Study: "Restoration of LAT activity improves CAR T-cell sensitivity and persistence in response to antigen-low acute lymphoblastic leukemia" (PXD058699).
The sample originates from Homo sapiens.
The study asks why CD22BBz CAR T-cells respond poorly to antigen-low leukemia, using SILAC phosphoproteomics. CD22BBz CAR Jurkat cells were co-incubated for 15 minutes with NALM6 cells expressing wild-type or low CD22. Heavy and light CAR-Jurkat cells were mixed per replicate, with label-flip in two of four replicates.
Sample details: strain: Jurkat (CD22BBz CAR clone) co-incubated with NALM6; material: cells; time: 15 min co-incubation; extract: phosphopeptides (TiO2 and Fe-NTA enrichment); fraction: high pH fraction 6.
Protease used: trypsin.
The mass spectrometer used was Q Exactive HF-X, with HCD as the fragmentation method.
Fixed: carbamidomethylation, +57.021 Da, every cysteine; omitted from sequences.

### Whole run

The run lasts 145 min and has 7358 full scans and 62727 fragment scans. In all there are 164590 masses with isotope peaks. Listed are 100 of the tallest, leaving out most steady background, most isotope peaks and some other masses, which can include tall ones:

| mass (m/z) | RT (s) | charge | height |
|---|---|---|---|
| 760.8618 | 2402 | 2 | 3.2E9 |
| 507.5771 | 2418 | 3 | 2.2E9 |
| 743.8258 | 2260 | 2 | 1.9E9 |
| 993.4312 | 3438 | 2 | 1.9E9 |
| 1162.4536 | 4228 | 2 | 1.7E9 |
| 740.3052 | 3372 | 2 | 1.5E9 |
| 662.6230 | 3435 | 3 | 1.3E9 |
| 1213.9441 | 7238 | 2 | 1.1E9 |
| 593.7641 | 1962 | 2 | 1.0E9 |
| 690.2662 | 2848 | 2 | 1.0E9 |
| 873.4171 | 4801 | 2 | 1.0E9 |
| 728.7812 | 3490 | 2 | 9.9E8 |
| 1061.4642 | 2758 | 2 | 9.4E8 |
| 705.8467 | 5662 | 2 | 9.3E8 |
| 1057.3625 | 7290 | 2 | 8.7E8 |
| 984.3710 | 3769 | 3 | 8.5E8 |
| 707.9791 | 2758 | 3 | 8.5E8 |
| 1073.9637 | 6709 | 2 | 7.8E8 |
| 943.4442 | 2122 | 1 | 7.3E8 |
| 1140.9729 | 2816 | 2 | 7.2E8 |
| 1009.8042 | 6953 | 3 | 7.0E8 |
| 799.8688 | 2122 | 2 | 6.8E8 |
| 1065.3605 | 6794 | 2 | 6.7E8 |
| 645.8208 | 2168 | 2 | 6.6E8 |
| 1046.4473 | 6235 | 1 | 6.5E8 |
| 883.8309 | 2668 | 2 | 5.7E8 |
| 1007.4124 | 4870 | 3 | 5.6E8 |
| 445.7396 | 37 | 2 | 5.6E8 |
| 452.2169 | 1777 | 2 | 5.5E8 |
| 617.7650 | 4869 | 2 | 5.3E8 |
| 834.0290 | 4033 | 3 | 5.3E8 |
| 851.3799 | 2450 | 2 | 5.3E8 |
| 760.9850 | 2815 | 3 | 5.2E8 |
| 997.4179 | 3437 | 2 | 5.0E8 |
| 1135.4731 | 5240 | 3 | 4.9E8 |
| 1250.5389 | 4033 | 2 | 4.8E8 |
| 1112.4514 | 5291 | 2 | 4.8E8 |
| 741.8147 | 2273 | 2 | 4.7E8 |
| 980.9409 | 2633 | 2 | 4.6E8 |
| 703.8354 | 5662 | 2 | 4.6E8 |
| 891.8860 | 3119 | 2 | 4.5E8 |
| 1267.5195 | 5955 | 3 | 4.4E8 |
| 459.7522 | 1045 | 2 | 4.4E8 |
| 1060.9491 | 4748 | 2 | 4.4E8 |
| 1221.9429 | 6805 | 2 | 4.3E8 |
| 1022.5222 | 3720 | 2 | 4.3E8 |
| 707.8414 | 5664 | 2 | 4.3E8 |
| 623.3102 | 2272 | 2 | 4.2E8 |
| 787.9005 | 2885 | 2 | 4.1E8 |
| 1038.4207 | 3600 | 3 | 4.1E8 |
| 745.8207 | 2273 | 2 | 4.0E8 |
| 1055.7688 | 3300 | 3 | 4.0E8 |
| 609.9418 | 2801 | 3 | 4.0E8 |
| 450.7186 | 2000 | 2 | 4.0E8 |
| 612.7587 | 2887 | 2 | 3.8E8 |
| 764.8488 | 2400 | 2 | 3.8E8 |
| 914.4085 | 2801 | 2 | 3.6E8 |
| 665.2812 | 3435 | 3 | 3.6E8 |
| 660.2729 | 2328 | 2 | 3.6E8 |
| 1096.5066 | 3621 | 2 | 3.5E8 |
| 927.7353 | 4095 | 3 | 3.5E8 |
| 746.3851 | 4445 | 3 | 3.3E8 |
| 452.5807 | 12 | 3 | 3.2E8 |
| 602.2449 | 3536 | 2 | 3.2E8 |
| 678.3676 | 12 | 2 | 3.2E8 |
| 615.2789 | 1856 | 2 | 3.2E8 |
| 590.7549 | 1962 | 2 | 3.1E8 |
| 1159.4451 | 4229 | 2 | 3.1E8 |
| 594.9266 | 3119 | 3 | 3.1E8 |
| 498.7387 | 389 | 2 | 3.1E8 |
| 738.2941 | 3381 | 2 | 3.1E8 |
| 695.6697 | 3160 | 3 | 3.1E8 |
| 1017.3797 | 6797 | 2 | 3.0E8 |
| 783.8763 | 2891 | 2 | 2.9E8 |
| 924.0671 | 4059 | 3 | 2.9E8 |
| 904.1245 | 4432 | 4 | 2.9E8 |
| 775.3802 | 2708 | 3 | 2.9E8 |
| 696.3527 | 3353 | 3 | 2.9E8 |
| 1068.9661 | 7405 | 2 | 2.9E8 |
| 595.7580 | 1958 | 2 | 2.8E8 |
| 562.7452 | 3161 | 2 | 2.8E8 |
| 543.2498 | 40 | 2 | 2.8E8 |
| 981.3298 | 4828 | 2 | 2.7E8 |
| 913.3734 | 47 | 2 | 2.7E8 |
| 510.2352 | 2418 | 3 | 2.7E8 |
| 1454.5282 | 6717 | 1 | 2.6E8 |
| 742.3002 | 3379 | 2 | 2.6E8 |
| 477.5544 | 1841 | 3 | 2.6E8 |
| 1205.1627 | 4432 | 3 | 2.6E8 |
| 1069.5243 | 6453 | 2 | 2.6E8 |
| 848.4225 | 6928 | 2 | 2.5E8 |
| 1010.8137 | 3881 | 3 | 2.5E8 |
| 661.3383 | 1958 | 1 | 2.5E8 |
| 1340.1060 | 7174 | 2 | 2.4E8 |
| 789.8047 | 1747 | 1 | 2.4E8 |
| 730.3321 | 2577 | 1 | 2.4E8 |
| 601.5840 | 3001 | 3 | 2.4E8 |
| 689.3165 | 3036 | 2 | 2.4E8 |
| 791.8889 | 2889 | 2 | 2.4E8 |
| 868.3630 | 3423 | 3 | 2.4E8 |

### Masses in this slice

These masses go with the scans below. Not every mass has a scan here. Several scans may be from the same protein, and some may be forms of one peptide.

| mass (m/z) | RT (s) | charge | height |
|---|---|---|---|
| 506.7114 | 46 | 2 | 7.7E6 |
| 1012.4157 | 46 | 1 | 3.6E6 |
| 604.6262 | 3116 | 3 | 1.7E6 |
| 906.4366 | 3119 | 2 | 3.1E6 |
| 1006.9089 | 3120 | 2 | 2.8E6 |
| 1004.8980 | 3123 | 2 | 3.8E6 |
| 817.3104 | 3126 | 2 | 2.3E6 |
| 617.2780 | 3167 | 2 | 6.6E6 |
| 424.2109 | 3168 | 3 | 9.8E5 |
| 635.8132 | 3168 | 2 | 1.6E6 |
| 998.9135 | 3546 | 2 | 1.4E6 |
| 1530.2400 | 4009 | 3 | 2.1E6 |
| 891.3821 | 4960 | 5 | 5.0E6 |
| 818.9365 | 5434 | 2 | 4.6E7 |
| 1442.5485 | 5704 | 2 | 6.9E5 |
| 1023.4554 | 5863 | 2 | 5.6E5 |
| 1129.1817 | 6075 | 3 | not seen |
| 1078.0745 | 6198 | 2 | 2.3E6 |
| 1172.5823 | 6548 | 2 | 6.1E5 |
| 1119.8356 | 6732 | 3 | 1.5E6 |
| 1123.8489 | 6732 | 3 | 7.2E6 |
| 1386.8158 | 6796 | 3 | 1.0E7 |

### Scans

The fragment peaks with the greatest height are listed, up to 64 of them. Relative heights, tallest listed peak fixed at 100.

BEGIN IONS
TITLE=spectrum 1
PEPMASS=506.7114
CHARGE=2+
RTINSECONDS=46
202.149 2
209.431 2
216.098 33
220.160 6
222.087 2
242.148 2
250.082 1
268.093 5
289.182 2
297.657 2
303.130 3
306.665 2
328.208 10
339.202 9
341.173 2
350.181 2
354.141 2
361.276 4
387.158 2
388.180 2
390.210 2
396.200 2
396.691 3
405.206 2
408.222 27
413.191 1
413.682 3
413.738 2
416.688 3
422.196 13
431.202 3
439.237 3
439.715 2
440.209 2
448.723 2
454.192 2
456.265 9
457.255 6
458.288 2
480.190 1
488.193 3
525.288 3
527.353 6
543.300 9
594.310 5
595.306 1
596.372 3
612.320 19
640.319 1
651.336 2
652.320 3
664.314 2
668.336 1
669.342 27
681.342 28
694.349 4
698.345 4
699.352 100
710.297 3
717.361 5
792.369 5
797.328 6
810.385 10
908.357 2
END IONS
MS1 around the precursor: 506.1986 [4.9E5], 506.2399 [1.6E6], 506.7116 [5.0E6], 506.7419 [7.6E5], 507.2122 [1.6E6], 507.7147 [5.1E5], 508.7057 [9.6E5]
Candidate: SQSS(ph)SQFR(+6)
Conf.: highly likely
From: Serine/threonine-protein phosphatase 2A 56 kDa regulatory subunit epsilon isoform (PPP2R5E, Q16537)
Assignments: {"328.208": "y2", "456.265": "y3", "543.300": "y4", "710.297": "y5", "797.328": "y6", "216.098": "b2", "303.130": "b3", "439.237": "y3-NH3", "525.288": "y4-H2O", "612.320": "y5-H3PO4", "306.665": "y5-H3PO4²⁺", "699.352": "y6-H3PO4", "350.181": "y6-H3PO4²⁺", "908.357": "y7-NH3", "454.192": "y7-H2O²⁺"}

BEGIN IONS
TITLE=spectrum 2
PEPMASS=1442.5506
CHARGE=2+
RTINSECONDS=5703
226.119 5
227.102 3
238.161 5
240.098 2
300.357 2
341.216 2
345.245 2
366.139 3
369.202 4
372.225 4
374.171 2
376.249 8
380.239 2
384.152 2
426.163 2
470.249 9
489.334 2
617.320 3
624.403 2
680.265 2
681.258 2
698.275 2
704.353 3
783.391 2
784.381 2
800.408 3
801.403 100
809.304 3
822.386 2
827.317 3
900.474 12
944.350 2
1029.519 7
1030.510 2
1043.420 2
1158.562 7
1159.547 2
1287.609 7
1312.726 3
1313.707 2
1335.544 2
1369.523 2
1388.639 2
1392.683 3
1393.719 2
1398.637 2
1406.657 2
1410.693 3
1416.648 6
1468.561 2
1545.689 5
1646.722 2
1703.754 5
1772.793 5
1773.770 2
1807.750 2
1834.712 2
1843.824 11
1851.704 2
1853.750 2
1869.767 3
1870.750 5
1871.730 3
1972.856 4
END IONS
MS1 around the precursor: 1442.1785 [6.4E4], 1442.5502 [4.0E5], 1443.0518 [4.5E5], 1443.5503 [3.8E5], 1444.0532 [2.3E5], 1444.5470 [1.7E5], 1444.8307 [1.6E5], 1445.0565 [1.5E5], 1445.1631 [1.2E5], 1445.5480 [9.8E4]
Candidate: EQGS(ph)SSSAEAS(ph)GTEEEEEVPSFTMGR(+6)
Conf.: less likely
Could also be: EQGSS(ph)SSAEAS(ph)GTEEEEEVPSFTMGR(+6) (less likely); EQGSSS(ph)SAEAS(ph)GTEEEEEVPSFTMGR(+6) (less likely); EQGSSSS(ph)AEAS(ph)GTEEEEEVPSFTMGR(+6) (less likely)
Same sequence; the site is what is uncertain.
From: PRKR-interacting protein 1 (PRKRIP1, Q9H875)
Assignments, taking the likeliest candidate: {"238.161": "y2", "369.202": "y3", "470.249": "y4", "617.320": "y5", "704.353": "y6", "801.403": "y7", "900.474": "y8", "1029.519": "y9", "1158.562": "y10", "1287.609": "y11", "1416.648": "y12", "1545.689": "y13", "1646.722": "y14", "1703.754": "y15", "1870.750": "y16", "783.391": "y7-H2O", "784.381": "y7-NH3", "1398.637": "y12-H2O", "1772.793": "y16-H3PO4", "1853.750": "y16-NH3", "1843.824": "y17-H3PO4", "1972.856": "y18-H3PO4", "1369.523": "y25-NH3²⁺", "240.098": "b2-H2O", "384.152": "b4-H3PO4"}

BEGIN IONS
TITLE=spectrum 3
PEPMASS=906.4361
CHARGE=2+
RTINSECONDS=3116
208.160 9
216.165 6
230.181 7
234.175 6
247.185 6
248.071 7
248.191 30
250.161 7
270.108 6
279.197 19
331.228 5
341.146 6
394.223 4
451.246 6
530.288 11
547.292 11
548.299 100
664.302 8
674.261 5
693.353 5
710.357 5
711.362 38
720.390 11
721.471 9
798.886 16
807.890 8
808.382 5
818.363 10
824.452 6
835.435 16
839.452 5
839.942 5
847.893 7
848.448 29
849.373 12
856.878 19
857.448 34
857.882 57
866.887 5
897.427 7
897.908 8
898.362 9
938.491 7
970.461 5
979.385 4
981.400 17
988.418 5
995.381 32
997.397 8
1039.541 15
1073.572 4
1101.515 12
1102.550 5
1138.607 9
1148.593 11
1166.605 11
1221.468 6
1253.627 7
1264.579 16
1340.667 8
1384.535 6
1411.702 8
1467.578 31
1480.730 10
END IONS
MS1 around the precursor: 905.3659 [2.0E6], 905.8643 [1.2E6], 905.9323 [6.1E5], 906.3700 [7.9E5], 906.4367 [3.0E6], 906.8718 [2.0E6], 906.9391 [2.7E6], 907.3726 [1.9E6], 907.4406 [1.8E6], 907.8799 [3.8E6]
Candidate: K(+4)TS(ph)ASDVTNIYPGDAGK(+4)
Conf.: highly likely
From: Rab3 GTPase-activating protein catalytic subunit (RAB3GAP1, Q15042)
Assignments: {"208.160": "y2", "279.197": "y3", "394.223": "y4", "451.246": "y5", "548.299": "y6", "711.362": "y7", "824.452": "y8", "938.491": "y9", "1039.541": "y10", "1138.607": "y11", "1253.627": "y12", "1340.667": "y13", "1411.702": "y14", "234.175": "b2", "1101.515": "b10", "1264.579": "b11", "530.288": "y6-H2O", "693.353": "y7-H2O", "1480.730": "y15-H3PO4", "216.165": "b2-H2O", "1166.605": "b11-H3PO4", "857.448": "precursor-H3PO4²⁺", "897.427": "precursor-H2O²⁺", "270.108": "int PGD", "341.146": "int PGDA"}

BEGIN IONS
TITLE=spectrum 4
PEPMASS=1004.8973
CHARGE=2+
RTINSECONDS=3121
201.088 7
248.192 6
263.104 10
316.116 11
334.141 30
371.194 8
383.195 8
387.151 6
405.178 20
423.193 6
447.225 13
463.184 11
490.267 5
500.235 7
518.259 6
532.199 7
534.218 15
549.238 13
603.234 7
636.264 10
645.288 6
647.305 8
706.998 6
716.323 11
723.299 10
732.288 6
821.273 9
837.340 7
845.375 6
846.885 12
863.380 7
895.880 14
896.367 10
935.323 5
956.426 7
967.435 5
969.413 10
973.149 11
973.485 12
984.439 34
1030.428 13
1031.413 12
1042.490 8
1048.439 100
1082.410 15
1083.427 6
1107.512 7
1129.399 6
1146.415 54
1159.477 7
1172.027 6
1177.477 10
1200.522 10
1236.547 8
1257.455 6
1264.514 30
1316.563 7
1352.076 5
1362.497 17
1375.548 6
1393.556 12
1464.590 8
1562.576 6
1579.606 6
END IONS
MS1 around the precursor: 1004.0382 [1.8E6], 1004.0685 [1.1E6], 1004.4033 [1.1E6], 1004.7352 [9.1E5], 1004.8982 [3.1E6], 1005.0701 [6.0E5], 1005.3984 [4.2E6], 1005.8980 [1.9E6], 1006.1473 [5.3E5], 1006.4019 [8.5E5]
Candidate: IAFDAESEPNNSSGS(ph)M(ox)EK
Conf.: highly likely
Could also be: IAFDAESEPNNSS(ph)GSM(ox)EK (less likely)
Same sequence; the site is what is uncertain.
From: Engulfment and cell motility protein 1 (ELMO1, Q92556)
Assignments, taking the likeliest candidate: {"423.193": "y3", "821.273": "y7", "935.323": "y8", "1146.415": "y10", "1362.497": "y12", "1562.576": "y14", "447.225": "b4", "518.259": "b5", "647.305": "b6", "863.380": "b8", "405.178": "y3-H2O", "549.238": "y5-H3PO4", "636.264": "y6-H3PO4", "723.299": "y7-H3PO4", "837.340": "y8-H3PO4", "1048.439": "y10-H3PO4", "1129.399": "y10-NH3", "1177.477": "y11-H3PO4", "1257.455": "y11-H2O", "1264.514": "y12-H3PO4", "1393.556": "y13-H3PO4", "1464.590": "y14-H3PO4", "1579.606": "y15-H3PO4", "716.323": "b7-H2O", "845.375": "b8-H2O", "490.267": "a5", "201.088": "int AE", "263.104": "int FD", "316.116": "int DAE", "334.141": "int AFD", "463.184": "int FDAE"}

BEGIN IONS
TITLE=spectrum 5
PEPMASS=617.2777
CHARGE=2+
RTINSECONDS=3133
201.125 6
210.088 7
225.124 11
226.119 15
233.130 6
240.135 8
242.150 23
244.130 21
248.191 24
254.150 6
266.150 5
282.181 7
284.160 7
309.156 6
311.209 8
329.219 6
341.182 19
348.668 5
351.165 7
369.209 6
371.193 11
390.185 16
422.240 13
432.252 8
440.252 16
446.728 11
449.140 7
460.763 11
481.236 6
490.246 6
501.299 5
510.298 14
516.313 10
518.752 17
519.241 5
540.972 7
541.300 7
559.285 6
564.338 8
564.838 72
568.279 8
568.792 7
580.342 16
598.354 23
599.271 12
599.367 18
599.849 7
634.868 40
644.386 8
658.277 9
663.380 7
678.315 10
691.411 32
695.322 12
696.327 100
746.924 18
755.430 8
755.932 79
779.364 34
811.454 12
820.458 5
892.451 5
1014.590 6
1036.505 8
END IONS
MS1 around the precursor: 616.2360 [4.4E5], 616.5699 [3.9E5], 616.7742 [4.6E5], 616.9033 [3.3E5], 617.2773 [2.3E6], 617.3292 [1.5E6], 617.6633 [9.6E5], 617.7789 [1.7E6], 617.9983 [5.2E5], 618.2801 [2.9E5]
Candidate: VGSLT(ph)PPSS(ph)PK(+4)
Conf.: highly likely
Could also be: VGSLT(ph)PPS(ph)SPK(+4) (less likely)
Same sequence; the site is what is uncertain.
From: AP2-associated protein kinase 1 (AAK1, Q2M2I8)
Assignments, taking the likeliest candidate: {"248.191": "y2", "599.271": "y5", "696.327": "y6", "348.668": "y6²⁺", "244.130": "b3", "501.299": "y5-H3PO4", "598.354": "y6-H3PO4", "678.315": "y6-H2O", "779.364": "y7-H3PO4", "390.185": "y7-H3PO4²⁺", "892.451": "y8-H3PO4", "446.728": "y8-H3PO4²⁺", "490.246": "y9-H3PO4²⁺", "1036.505": "y10-H3PO4", "518.752": "y10-H3PO4²⁺", "226.119": "b3-H2O", "440.252": "b5-H3PO4", "449.140": "int PPSS(ph)"}

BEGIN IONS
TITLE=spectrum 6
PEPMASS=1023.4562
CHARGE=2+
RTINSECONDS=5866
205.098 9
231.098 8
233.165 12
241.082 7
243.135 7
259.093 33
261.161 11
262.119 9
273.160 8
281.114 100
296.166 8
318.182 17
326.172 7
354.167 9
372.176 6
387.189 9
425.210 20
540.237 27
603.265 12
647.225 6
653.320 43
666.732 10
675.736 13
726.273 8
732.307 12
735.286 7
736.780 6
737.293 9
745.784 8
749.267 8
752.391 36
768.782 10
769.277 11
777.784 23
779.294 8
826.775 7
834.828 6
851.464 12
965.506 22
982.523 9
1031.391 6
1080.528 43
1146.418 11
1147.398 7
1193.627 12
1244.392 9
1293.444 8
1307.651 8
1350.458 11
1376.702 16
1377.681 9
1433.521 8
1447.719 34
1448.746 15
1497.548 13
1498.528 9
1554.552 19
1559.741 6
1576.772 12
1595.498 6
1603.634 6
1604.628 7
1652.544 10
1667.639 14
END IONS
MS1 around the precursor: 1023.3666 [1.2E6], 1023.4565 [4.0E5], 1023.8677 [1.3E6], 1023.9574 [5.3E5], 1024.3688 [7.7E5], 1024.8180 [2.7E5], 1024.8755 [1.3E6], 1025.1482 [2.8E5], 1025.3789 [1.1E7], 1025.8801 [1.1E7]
Candidate: EEIEAS(ph)NIDNVVLDEDR(+6)
Conf.: almost certain
From: Transcription elongation factor SPT5 (SUPT5H, O00267)
Assignments: {"296.166": "y2", "425.210": "y3", "540.237": "y4", "653.320": "y5", "752.391": "y6", "851.464": "y7", "965.506": "y8", "1080.528": "y9", "1193.627": "y10", "1307.651": "y11", "259.093": "b2", "372.176": "b3", "1447.719": "y13-H3PO4", "1576.772": "y14-H3PO4", "241.082": "b2-H2O", "354.167": "b3-H2O", "231.098": "a2", "243.135": "int EI"}

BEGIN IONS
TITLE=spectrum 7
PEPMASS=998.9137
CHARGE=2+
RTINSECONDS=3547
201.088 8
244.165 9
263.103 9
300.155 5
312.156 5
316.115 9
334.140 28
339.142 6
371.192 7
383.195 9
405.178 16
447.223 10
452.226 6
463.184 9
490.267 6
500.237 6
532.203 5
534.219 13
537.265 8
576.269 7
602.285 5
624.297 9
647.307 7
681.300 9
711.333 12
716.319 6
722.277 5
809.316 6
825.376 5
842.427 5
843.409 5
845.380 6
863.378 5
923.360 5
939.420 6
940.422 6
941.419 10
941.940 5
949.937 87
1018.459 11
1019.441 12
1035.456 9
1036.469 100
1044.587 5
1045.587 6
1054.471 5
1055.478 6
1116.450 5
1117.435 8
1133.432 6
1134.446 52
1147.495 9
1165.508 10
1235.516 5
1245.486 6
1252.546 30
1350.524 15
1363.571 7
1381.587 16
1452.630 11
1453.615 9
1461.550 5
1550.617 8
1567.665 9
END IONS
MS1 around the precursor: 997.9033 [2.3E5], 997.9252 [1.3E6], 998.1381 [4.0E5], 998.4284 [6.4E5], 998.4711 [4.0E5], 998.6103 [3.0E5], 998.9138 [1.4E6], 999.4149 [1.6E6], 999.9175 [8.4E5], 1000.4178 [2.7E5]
Against scan 4, this peptide measures about 11.97 Da lighter. Shared peaks include scan 4's b4, b6 and b8. Moved by the same mass: scan 4's y7 to 809.316, y8 to 923.360, y10 to 1134.446, y12 to 1350.524, y14 to 1550.617.
Candidate: IAFDAESEPNNSSGS(ph)MEK(+4)
Conf.: highly likely
Could also be: IAFDAESEPNNSS(ph)GSMEK(+4) (less likely)
Same sequence; the site is what is uncertain.
From: Engulfment and cell motility protein 1 (ELMO1, Q92556)
Assignments, taking the likeliest candidate: {"722.277": "y6", "809.316": "y7", "923.360": "y8", "1134.446": "y10", "1350.524": "y12", "1550.617": "y14", "447.223": "b4", "647.307": "b6", "863.378": "b8", "537.265": "y5-H3PO4", "624.297": "y6-H3PO4", "711.333": "y7-H3PO4", "825.376": "y8-H3PO4", "939.420": "y9-H3PO4", "1036.469": "y10-H3PO4", "1116.450": "y10-H2O", "1117.435": "y10-NH3", "1165.508": "y11-H3PO4", "1245.486": "y11-H2O", "1252.546": "y12-H3PO4", "1381.587": "y13-H3PO4", "1461.550": "y13-H2O", "1452.630": "y14-H3PO4", "1567.665": "y15-H3PO4", "716.319": "b7-H2O", "845.380": "b8-H2O", "949.937": "precursor-H3PO4²⁺", "201.088": "int AE", "263.103": "int FD", "316.115": "int DAE", "334.140": "int AFD", "405.178": "int AFDA", "463.184": "int FDAE", "940.422": "y9-H3PO4 iso1"}

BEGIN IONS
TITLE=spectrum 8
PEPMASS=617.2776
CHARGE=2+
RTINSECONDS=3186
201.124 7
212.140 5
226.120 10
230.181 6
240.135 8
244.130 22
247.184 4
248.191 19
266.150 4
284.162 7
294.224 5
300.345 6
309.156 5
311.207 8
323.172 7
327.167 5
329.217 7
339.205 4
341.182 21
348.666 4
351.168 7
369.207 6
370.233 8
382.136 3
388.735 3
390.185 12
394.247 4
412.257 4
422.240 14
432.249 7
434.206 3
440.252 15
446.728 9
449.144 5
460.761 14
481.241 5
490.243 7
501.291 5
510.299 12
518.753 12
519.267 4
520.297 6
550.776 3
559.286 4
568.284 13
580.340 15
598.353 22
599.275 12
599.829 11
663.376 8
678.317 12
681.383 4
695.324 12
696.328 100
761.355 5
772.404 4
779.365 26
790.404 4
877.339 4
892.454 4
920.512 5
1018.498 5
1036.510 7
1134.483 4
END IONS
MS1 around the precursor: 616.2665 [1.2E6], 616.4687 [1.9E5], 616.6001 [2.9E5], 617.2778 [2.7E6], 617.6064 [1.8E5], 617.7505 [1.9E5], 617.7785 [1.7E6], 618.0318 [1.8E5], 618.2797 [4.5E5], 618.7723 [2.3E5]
Same precursor as scan 5. The peaks in common include scan 5's b3, y2, y5, y6 and y6²⁺.
Candidate: VGSLT(ph)PPSS(ph)PK(+4)
Conf.: highly likely
Could also be: VGSLT(ph)PPS(ph)SPK(+4) (less likely)
Same sequence; the site is what is uncertain.
From: AP2-associated protein kinase 1 (AAK1, Q2M2I8)
Assignments, taking the likeliest candidate: {"248.191": "y2", "599.275": "y5", "696.328": "y6", "348.666": "y6²⁺", "877.339": "y7", "1134.483": "y10", "244.130": "b3", "230.181": "y2-H2O", "598.353": "y6-H3PO4", "678.317": "y6-H2O", "779.365": "y7-H3PO4", "390.185": "y7-H3PO4²⁺", "892.454": "y8-H3PO4", "446.728": "y8-H3PO4²⁺", "490.243": "y9-H3PO4²⁺", "1036.510": "y10-H3PO4", "518.753": "y10-H3PO4²⁺", "226.120": "b3-H2O", "339.205": "b4-H2O", "440.252": "b5-H3PO4", "568.284": "precursor-H3PO4²⁺", "201.124": "int SL", "382.136": "int SLT(ph)", "449.144": "int PPSS(ph)"}

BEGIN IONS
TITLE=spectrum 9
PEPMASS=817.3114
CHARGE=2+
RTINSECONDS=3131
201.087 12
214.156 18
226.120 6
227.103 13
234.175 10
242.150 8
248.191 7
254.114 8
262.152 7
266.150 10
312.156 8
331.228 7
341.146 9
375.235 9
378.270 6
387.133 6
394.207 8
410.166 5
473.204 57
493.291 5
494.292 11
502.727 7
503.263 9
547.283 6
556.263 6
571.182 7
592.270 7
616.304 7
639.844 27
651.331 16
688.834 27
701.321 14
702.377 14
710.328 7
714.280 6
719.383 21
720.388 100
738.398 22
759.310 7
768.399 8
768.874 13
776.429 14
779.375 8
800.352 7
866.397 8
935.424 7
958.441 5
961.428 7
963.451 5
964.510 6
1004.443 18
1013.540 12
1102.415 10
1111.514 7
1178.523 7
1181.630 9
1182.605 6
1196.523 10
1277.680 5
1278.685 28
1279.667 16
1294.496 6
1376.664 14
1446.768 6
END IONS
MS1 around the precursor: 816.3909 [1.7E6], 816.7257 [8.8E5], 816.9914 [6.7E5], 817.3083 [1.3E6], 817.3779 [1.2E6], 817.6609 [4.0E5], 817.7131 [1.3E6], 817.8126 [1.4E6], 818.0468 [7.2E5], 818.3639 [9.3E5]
Candidate: QLSS(ph)SSSYS(ph)GDISR
Conf.: less likely
Could also be: QLSSS(ph)SSYS(ph)GDISR (less likely); QLSSSS(ph)SYS(ph)GDISR (less likely)
Same sequence; the site is what is uncertain.
From: Multidrug resistance-associated protein 1 (ABCC1, P33527)
Assignments, taking the likeliest candidate: {"262.152": "y2", "375.235": "y3", "547.283": "y5", "714.280": "y6", "242.150": "b2", "616.304": "y6-H3PO4", "779.375": "y7-H3PO4", "866.397": "y8-H3PO4", "1294.496": "y12-H3PO4", "312.156": "b3-NH3", "214.156": "a2"}

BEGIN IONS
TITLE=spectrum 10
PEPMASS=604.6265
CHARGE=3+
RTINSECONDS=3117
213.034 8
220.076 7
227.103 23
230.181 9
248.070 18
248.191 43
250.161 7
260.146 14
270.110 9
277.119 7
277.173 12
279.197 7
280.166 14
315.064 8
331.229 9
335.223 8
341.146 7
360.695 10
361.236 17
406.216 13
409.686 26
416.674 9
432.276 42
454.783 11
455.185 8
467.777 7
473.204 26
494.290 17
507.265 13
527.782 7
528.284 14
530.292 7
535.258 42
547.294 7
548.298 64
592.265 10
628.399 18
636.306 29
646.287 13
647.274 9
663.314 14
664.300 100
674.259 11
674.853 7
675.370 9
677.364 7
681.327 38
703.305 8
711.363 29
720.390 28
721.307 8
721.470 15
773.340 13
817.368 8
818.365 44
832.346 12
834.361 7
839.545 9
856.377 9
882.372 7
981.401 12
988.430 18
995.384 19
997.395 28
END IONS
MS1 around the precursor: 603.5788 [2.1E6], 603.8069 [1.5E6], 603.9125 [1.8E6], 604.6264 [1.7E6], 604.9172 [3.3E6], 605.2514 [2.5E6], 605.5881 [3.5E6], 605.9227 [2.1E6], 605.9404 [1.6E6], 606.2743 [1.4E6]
Candidate: K(+4)TS(ph)ASDVTNIYPGDAGK(+4)
Conf.: about even
Could also be: K(+4)TSAS(ph)DVTNIYPGDAGK(+4) (less likely); K(+4)T(ph)SASDVTNIYPGDAGK(+4) (less likely)
Same sequence; the site is what is uncertain.
From: Rab3 GTPase-activating protein catalytic subunit (RAB3GAP1, Q15042)
Assignments, taking the likeliest candidate: {"279.197": "y3", "548.298": "y6", "711.363": "y7", "773.340": "b7", "988.430": "b9", "530.292": "y6-H2O", "455.185": "b4-NH3", "856.377": "b8-H2O"}

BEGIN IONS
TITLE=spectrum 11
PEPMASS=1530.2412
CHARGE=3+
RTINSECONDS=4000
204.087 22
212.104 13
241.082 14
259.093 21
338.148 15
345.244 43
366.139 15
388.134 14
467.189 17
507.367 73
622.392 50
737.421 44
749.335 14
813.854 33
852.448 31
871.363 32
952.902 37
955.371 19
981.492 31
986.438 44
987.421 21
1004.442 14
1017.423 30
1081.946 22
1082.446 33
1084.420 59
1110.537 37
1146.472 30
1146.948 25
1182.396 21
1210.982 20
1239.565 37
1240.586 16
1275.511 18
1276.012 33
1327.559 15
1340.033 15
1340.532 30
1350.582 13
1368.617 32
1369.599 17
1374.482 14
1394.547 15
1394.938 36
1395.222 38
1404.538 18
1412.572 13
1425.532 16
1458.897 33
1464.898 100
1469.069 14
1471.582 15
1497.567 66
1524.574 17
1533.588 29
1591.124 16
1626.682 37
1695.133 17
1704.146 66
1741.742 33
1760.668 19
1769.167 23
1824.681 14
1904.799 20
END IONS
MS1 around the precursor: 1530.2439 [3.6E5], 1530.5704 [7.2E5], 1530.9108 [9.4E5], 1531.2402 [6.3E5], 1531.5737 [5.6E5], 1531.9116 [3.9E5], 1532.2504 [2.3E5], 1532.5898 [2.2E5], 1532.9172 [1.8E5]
Candidate: S(ph)AAGS(ph)EK(+4)EEEPEDEEEEEEEEEYDEEEEEEDDDR(+6)PPK(+4)
Conf.: almost certain
From: Transcription elongation factor SPT5 (SUPT5H, O00267)
Assignments: {"345.244": "y3", "507.367": "y4", "622.392": "y5", "737.421": "y6", "852.448": "y7", "981.492": "y8", "1110.537": "y9", "1239.565": "y10", "1368.617": "y11", "749.335": "y12²⁺", "1626.682": "y13", "813.854": "y13²⁺", "1741.742": "y14", "871.363": "y14²⁺", "1904.799": "y15", "952.902": "y15²⁺", "1017.423": "y16²⁺", "1081.946": "y17²⁺", "1146.472": "y18²⁺", "1210.982": "y19²⁺", "1275.511": "y20²⁺", "1340.033": "y21²⁺", "1404.538": "y22²⁺", "1469.069": "y23²⁺", "1533.588": "y24²⁺", "1591.124": "y25²⁺", "1704.146": "y27²⁺", "1182.396": "b10", "1695.133": "y27-H2O²⁺", "1824.681": "y29-NH3²⁺", "212.104": "b3-H3PO4", "955.371": "b9-H3PO4", "1084.420": "b10-H3PO4", "1425.532": "b13-H3PO4", "1497.567": "precursor-H3PO4³⁺", "1524.574": "precursor-NH3³⁺", "241.082": "int EE-H2O", "259.093": "int EE", "388.134": "int EEE", "1082.446": "y17²⁺ iso1", "1276.012": "y20²⁺ iso1", "1340.532": "y21²⁺ iso1"}

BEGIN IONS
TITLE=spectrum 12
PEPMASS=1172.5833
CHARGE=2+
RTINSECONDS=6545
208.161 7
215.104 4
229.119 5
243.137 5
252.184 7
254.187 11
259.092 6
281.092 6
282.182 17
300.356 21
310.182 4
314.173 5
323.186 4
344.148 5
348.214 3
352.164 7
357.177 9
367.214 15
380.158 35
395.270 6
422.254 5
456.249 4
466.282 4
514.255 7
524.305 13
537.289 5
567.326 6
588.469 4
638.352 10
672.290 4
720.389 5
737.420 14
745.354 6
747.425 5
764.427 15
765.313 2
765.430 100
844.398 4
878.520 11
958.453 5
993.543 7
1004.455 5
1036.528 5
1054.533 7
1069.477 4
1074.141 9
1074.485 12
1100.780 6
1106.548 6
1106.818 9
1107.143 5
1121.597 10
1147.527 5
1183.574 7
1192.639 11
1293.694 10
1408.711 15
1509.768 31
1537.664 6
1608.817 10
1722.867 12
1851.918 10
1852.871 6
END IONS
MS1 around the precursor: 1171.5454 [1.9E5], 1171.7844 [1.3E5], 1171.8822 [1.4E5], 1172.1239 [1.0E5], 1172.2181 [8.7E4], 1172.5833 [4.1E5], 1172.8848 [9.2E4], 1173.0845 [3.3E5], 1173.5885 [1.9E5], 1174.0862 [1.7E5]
Candidate: S(ph)LVLENVTDTAQDIPTTVDTK(+4)
Conf.: almost certain
From: Beta/gamma crystallin domain-containing protein 1 (CRYBG1, Q9Y4K1)
Assignments: {"252.184": "y2", "367.214": "y3", "466.282": "y4", "567.326": "y5", "765.430": "y7", "878.520": "y8", "993.543": "y9", "1121.597": "y10", "1192.639": "y11", "1293.694": "y12", "1408.711": "y13", "1509.768": "y14", "1608.817": "y15", "1722.867": "y16", "1851.918": "y17", "281.092": "b2", "380.158": "b3", "747.425": "y7-H2O", "282.182": "b3-H3PO4", "395.270": "b4-H3PO4", "524.305": "b5-H3PO4", "638.352": "b6-H3PO4", "737.420": "b7-H3PO4", "1054.533": "b10-H3PO4", "352.164": "a3", "215.104": "int VD", "229.119": "int DI", "243.137": "int LE", "357.177": "int LEN", "456.249": "int VLEN", "514.255": "int PTTVD"}

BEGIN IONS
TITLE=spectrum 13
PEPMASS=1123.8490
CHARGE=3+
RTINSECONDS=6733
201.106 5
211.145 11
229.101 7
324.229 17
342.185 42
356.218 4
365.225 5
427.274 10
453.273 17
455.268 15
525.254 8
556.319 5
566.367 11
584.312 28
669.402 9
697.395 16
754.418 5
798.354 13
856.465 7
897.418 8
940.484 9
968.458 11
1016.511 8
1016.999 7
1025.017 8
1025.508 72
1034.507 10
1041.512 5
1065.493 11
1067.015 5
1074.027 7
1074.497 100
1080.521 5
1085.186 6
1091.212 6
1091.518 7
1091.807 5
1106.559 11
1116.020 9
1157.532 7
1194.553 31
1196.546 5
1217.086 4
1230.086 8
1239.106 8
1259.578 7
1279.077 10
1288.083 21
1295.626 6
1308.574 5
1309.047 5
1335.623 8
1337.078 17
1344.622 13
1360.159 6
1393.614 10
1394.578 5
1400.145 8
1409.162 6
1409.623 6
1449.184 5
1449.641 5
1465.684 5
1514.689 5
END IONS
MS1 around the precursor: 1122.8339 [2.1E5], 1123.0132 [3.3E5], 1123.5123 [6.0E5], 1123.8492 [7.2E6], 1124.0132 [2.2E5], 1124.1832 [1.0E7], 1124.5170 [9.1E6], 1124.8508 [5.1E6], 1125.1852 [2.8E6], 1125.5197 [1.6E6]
Candidate: MPLLELGGETT(ph)PPLSTER(+6)S(ph)PEAVGSECPSR(+6)
Conf.: more likely than not
Could also be: MPLLELGGETT(ph)PPLS(ph)TER(+6)SPEAVGSECPSR(+6) (less likely); MPLLELGGETT(ph)PPLST(ph)ER(+6)SPEAVGSECPSR(+6) (less likely)
Same sequence; the site is what is uncertain.
From: Beta/gamma crystallin domain-containing protein 1 (CRYBG1, Q9Y4K1)
Assignments, taking the likeliest candidate: {"365.225": "y3", "525.254": "y4", "798.354": "y7", "897.418": "y8", "968.458": "y9", "1194.553": "y11", "1074.497": "y19²⁺", "1337.078": "y24²⁺", "1393.614": "y25²⁺", "1514.689": "y27²⁺", "229.101": "b2", "342.185": "b3", "455.268": "b4", "584.312": "b5", "697.395": "b6", "754.418": "b7", "940.484": "b9", "1025.508": "y19-H3PO4²⁺", "1065.493": "y19-H2O²⁺", "1116.020": "y20-H3PO4²⁺", "1259.578": "y23-H3PO4²⁺", "1288.083": "y24-H3PO4²⁺", "1344.622": "y25-H3PO4²⁺", "1465.684": "y27-H3PO4²⁺", "201.106": "a2", "427.274": "a4", "556.319": "a5", "669.402": "a6", "211.145": "int PL", "324.229": "int PLL", "356.218": "int LLE", "453.273": "int PLLE"}

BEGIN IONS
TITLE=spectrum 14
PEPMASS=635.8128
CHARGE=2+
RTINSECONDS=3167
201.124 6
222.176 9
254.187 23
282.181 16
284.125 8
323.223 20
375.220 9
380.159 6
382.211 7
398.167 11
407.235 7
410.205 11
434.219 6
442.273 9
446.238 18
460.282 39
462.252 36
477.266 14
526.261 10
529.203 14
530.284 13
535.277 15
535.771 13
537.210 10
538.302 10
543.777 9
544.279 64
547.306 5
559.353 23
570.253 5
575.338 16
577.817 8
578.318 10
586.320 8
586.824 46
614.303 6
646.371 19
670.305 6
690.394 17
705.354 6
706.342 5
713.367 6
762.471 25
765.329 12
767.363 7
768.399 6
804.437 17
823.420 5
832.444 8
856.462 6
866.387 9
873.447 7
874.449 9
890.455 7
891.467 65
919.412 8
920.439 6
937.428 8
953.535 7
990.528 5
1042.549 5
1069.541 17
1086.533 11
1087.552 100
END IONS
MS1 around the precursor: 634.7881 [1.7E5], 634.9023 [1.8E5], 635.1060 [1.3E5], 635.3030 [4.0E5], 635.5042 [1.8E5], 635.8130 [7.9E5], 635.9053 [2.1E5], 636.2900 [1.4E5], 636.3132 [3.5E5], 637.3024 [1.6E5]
Candidate: LS(ph)VSNMVHTAK(+4)
Conf.: almost certain
From: Rab3 GTPase-activating protein catalytic subunit (RAB3GAP1, Q15042)
Assignments: {"222.176": "y2", "323.223": "y3", "460.282": "y4", "559.353": "y5", "690.394": "y6", "804.437": "y7", "891.467": "y8", "446.238": "y8²⁺", "990.528": "y9", "380.159": "b3", "442.273": "y4-H2O", "873.447": "y8-H2O", "874.449": "y8-NH3", "530.284": "y10-H3PO4²⁺", "282.181": "b3-H3PO4", "614.303": "b6-H3PO4", "713.367": "b7-H3PO4", "586.824": "precursor-H3PO4²⁺"}

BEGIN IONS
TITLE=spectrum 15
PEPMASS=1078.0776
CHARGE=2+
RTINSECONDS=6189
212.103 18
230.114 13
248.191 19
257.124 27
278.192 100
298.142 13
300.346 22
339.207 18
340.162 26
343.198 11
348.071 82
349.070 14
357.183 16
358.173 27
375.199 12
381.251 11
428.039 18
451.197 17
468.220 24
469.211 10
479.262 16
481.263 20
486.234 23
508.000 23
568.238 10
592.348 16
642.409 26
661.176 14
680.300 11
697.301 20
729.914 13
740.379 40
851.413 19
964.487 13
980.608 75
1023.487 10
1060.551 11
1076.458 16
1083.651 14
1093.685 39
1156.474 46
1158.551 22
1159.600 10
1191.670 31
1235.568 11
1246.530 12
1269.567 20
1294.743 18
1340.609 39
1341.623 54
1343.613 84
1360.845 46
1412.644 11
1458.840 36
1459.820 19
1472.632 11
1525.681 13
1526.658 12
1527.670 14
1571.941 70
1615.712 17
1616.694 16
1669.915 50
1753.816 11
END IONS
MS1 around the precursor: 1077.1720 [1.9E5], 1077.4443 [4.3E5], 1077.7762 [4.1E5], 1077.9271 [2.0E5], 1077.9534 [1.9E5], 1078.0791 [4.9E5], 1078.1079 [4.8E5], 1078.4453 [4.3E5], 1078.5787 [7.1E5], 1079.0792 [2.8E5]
Candidate: AGQTQPNPGILPIQPALT(ph)PR(+6)
Conf.: highly likely
From: AP2-associated protein kinase 1 (AAK1, Q2M2I8)
Assignments: {"278.192": "y2", "740.379": "y6", "1191.670": "y10", "1458.840": "y13", "729.914": "y13²⁺", "1669.915": "y15", "257.124": "b3", "358.173": "b4", "486.234": "b5", "851.413": "b9", "964.487": "b10", "642.409": "y6-H3PO4", "980.608": "y9-H3PO4", "1093.685": "y10-H3PO4", "1360.845": "y13-H3PO4", "1571.941": "y15-H3PO4", "340.162": "b4-H2O", "468.220": "b5-H2O", "469.211": "b5-NH3", "680.300": "b7-NH3", "1060.551": "b11-NH3", "212.103": "int PN", "230.114": "int QT", "381.251": "int PGIL", "479.262": "int PNPGI", "592.348": "int PNPGIL"}

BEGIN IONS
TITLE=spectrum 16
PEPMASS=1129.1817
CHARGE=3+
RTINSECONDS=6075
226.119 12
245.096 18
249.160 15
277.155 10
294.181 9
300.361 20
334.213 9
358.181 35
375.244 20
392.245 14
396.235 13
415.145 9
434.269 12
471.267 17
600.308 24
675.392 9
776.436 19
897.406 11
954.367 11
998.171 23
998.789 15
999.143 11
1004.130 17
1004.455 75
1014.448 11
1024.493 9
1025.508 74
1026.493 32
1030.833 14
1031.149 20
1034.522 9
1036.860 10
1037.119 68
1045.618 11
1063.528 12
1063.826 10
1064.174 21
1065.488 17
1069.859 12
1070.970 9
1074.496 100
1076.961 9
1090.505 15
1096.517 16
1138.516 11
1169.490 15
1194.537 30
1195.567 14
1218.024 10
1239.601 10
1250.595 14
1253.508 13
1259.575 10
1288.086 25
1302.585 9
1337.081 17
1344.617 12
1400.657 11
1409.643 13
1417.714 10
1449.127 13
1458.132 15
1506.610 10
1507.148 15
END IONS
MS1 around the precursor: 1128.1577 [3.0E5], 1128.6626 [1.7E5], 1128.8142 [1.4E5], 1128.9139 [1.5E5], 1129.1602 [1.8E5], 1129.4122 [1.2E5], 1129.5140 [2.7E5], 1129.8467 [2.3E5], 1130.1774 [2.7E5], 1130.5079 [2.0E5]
Candidate: M(ox)PLLELGGETT(ph)PPLSTER(+6)S(ph)PEAVGSECPSR(+6)
Conf.: about even
Could also be: M(ox)PLLELGGETT(ph)PPLS(ph)TER(+6)SPEAVGSECPSR(+6) (less likely); M(ox)PLLELGGET(ph)TPPLSTER(+6)S(ph)PEAVGSECPSR(+6) (less likely); M(ox)PLLELGGETT(ph)PPLST(ph)ER(+6)SPEAVGSECPSR(+6) (less likely)
Same sequence; the site is what is uncertain.
From: Beta/gamma crystallin domain-containing protein 1 (CRYBG1, Q9Y4K1)
Assignments, taking the likeliest candidate: {"1194.537": "y11", "1074.496": "y19²⁺", "1337.081": "y24²⁺", "1458.132": "y26²⁺", "245.096": "b2", "358.181": "b3", "471.267": "b4", "600.308": "b5", "1025.508": "y19-H3PO4²⁺", "1065.488": "y19-H2O²⁺", "1259.575": "y23-H3PO4²⁺", "1288.086": "y24-H3PO4²⁺", "1344.617": "y25-H3PO4²⁺", "1449.127": "y26-H2O²⁺", "294.181": "b3-CH4SO", "1096.517": "precursor-H3PO4³⁺"}

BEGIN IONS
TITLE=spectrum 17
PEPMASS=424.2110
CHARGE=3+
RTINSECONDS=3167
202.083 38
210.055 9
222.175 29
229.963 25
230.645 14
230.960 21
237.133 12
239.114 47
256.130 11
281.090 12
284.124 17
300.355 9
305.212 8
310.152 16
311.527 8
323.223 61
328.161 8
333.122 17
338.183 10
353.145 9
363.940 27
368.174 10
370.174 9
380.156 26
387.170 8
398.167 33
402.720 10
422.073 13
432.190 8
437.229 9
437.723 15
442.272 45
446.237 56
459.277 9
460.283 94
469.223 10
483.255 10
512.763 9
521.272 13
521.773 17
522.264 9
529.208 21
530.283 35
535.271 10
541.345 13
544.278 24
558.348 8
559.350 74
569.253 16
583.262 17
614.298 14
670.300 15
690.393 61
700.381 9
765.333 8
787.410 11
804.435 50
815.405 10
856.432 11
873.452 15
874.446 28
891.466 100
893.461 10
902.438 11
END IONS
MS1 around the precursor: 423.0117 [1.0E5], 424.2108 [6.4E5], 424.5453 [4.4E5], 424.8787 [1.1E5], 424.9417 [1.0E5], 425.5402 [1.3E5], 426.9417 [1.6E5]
The same neutral mass as scan 14, in a different charge state and at about the same time. The peaks in common include scan 14's y2, y3, y4, y5, y6, y7, y8 and y8²⁺.
Candidate: LS(ph)VSNMVHTAK(+4)
Conf.: almost certain
From: Rab3 GTPase-activating protein catalytic subunit (RAB3GAP1, Q15042)
Assignments: {"222.175": "y2", "323.223": "y3", "460.283": "y4", "230.645": "y4²⁺", "559.350": "y5", "690.393": "y6", "804.435": "y7", "402.720": "y7²⁺", "891.466": "y8", "446.237": "y8²⁺", "281.090": "b2", "380.156": "b3", "305.212": "y3-H2O", "442.272": "y4-H2O", "541.345": "y5-H2O", "787.410": "y7-NH3", "873.452": "y8-H2O", "874.446": "y8-NH3", "437.229": "y8-H2O²⁺", "437.723": "y8-NH3²⁺", "530.283": "y10-H3PO4²⁺", "483.255": "b5-H3PO4", "614.298": "b6-H3PO4", "202.083": "int SN", "237.133": "int VH", "239.114": "int HT", "310.152": "int HTA", "333.122": "int SNM", "338.183": "int VHT", "368.174": "int MVH", "432.190": "int VSNM", "469.223": "int MVHT"}

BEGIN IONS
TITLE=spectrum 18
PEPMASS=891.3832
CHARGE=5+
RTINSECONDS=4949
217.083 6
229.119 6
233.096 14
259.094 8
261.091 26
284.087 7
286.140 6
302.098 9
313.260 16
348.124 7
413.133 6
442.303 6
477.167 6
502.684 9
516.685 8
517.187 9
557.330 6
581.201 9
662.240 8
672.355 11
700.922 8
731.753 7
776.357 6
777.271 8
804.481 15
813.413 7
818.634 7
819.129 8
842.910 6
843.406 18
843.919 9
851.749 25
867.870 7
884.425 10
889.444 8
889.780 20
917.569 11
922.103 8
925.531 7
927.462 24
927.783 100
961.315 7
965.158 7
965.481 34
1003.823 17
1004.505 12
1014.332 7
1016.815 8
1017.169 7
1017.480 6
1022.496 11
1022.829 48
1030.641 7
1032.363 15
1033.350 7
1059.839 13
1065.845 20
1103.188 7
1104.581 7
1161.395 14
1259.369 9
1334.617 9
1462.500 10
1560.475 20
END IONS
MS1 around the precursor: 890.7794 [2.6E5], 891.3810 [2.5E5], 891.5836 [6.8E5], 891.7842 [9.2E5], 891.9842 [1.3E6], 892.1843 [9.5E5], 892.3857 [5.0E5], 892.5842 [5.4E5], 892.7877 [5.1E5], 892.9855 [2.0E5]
Candidate: unassigned

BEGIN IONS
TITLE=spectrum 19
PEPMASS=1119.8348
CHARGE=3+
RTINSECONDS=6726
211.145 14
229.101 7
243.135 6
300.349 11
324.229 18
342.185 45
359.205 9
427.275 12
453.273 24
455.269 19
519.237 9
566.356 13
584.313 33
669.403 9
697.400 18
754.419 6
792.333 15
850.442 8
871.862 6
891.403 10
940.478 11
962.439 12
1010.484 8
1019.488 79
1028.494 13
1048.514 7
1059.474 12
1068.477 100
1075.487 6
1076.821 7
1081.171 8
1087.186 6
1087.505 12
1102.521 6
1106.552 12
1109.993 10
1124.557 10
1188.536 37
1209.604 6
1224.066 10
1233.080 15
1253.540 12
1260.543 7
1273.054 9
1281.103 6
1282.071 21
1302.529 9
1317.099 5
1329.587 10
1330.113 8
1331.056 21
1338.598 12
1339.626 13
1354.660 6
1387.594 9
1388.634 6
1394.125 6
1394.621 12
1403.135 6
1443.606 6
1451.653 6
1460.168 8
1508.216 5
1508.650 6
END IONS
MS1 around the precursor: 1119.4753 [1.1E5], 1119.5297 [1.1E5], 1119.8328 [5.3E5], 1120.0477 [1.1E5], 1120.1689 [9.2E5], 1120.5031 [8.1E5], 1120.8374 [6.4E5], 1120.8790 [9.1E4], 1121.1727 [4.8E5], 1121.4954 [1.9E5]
Candidate: MPLLELGGETT(ph)PPLSTERS(ph)PEAVGSECPSR
Conf.: more likely than not
Could also be: MPLLELGGETT(ph)PPLS(ph)TERSPEAVGSECPSR (less likely); MPLLELGGETT(ph)PPLST(ph)ERSPEAVGSECPSR (less likely)
Same sequence; the site is what is uncertain.
From: Beta/gamma crystallin domain-containing protein 1 (CRYBG1, Q9Y4K1)
Assignments, taking the likeliest candidate: {"359.205": "y3", "519.237": "y4", "792.333": "y7", "891.403": "y8", "962.439": "y9", "1188.536": "y11", "1068.477": "y19²⁺", "1331.056": "y24²⁺", "1387.594": "y25²⁺", "1508.650": "y27²⁺", "229.101": "b2", "342.185": "b3", "455.269": "b4", "584.313": "b5", "697.400": "b6", "754.419": "b7", "940.478": "b9", "1019.488": "y19-H3PO4²⁺", "1059.474": "y19-H2O²⁺", "1109.993": "y20-H3PO4²⁺", "1282.071": "y24-H3PO4²⁺", "1338.598": "y25-H3PO4²⁺", "1403.135": "y26-H3PO4²⁺", "1443.606": "y26-NH3²⁺", "427.275": "a4", "669.403": "a6", "211.145": "int PL", "243.135": "int LE", "324.229": "int PLL", "453.273": "int PLLE", "566.356": "int PLLEL"}

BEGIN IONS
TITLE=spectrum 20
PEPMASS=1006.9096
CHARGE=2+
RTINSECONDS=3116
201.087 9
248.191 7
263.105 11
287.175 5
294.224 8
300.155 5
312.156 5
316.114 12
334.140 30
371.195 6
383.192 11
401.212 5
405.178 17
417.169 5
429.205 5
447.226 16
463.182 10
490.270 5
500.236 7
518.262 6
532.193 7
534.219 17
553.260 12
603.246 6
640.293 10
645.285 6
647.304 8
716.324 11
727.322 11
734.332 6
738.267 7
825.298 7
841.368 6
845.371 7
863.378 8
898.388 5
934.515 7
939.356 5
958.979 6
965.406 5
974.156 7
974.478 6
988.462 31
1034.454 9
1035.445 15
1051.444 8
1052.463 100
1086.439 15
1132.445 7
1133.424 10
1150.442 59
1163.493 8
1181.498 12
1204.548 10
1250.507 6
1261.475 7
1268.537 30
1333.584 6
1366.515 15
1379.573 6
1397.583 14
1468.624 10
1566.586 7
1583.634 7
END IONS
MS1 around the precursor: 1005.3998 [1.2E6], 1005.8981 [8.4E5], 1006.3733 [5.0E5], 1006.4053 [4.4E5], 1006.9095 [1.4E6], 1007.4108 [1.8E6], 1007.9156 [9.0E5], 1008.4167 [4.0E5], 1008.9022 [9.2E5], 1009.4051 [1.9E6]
Compared with scan 4, the neutral mass is about 4.02 Da heavier. Recurring here: that scan's b4, b5, b6 and b8. Shifted by that mass: that scan's y7 to 825.298, y8 to 939.356, y10 to 1150.442, y12 to 1366.515, y14 to 1566.586.
Candidate: IAFDAESEPNNSSGS(ph)M(ox)EK(+4)
Conf.: highly likely
Could also be: IAFDAESEPNNSS(ph)GSM(ox)EK(+4) (less likely)
Same sequence; the site is what is uncertain.
From: Engulfment and cell motility protein 1 (ELMO1, Q92556)
Assignments, taking the likeliest candidate: {"738.267": "y6", "825.298": "y7", "939.356": "y8", "1150.442": "y10", "1366.515": "y12", "1566.586": "y14", "447.226": "b4", "518.262": "b5", "647.304": "b6", "734.332": "b7", "863.378": "b8", "553.260": "y5-H3PO4", "640.293": "y6-H3PO4", "727.322": "y7-H3PO4", "841.368": "y8-H3PO4", "1052.463": "y10-H3PO4", "1086.439": "y10-CH4SO", "1132.445": "y10-H2O", "1133.424": "y10-NH3", "1181.498": "y11-H3PO4", "1261.475": "y11-H2O", "1268.537": "y12-H3PO4", "1397.583": "y13-H3PO4", "1468.624": "y14-H3PO4", "1583.634": "y15-H3PO4", "716.324": "b7-H2O", "845.371": "b8-H2O", "490.270": "a5", "201.087": "int AE", "263.105": "int FD", "316.114": "int DAE", "334.140": "int AFD", "405.178": "int AFDA", "463.182": "int FDAE"}

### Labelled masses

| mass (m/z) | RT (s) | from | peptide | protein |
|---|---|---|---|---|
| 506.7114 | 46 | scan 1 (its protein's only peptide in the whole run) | SQSS(ph)SQFR(+6) | PPP2R5E (rests on one peptide) |
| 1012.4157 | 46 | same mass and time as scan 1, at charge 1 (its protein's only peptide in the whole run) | SQSS(ph)SQFR(+6) | PPP2R5E (rests on one peptide) |
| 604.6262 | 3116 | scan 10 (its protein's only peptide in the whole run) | K(+4)TS(ph)ASDVTNIYPGDAGK(+4) (site uncertain) | RAB3GAP1 (rests on one peptide) |
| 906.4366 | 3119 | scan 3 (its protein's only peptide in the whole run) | K(+4)TS(ph)ASDVTNIYPGDAGK(+4) | RAB3GAP1 (rests on one peptide) |
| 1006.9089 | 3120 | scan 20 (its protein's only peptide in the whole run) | IAFDAESEPNNSSGS(ph)M(ox)EK(+4) (site uncertain) | ELMO1 (rests on one peptide) |
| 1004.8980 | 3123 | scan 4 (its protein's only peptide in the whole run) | IAFDAESEPNNSSGS(ph)M(ox)EK (site uncertain) | ELMO1 (rests on one peptide) |
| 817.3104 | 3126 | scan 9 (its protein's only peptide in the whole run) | QLSS(ph)SSSYS(ph)GDISR (site uncertain) | ABCC1 (rests on one peptide) |
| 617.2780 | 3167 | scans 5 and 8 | VGSLT(ph)PPSS(ph)PK(+4) (site uncertain) | AAK1 |
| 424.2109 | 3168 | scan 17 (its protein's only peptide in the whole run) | LS(ph)VSNMVHTAK(+4) | RAB3GAP1 (rests on one peptide) |
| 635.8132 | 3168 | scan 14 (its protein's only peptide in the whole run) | LS(ph)VSNMVHTAK(+4) | RAB3GAP1 (rests on one peptide) |
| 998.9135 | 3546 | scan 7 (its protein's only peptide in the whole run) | IAFDAESEPNNSSGS(ph)MEK(+4) (site uncertain) | ELMO1 (rests on one peptide) |
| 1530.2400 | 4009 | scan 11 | S(ph)AAGS(ph)EK(+4)EEEPEDEEEEEEEEEYDEEEEEEDDDR(+6)PPK(+4) | SUPT5H |
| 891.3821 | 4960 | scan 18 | unlabelled | - |
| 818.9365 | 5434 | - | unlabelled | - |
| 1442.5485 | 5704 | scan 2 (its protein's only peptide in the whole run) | EQGS(ph)SSSAEAS(ph)GTEEEEEVPSFTMGR(+6) (site uncertain) | PRKRIP1 (rests on one peptide) |
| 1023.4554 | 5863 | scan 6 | EEIEAS(ph)NIDNVVLDEDR(+6) | SUPT5H |
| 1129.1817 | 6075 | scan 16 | M(ox)PLLELGGETT(ph)PPLSTER(+6)S(ph)PEAVGSECPSR(+6) (site uncertain) | CRYBG1 |
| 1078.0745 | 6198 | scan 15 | AGQTQPNPGILPIQPALT(ph)PR(+6) | AAK1 |
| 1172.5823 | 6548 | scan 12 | S(ph)LVLENVTDTAQDIPTTVDTK(+4) | CRYBG1 |
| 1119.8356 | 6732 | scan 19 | MPLLELGGETT(ph)PPLSTERS(ph)PEAVGSECPSR (site uncertain) | CRYBG1 |
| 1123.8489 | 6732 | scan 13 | MPLLELGGETT(ph)PPLSTER(+6)S(ph)PEAVGSECPSR(+6) (site uncertain) | CRYBG1 |
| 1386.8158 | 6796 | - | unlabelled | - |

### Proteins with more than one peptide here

- Scans 3, 10, 14 and 17: 2 peptides of Rab3 GTPase-activating protein catalytic subunit (RAB3GAP1, Q15042). These scans cover residues 378-388 and 535-551 of its 981 residues.
- Scans 5, 8 and 15: 2 peptides of AP2-associated protein kinase 1 (AAK1, Q2M2I8). These scans cover residues 372-391 and 616-626 of its 961 residues.
- Scans 6 and 11: 2 peptides of Transcription elongation factor SPT5 (SUPT5H, O00267). These scans cover residues 32-68 and 103-119 of its 1087 residues.
- Scans 12, 13, 16 and 19: 2 peptides of Beta/gamma crystallin domain-containing protein 1 (CRYBG1, Q9Y4K1). These scans cover residues 825-845 and 923-952 of its 2131 residues.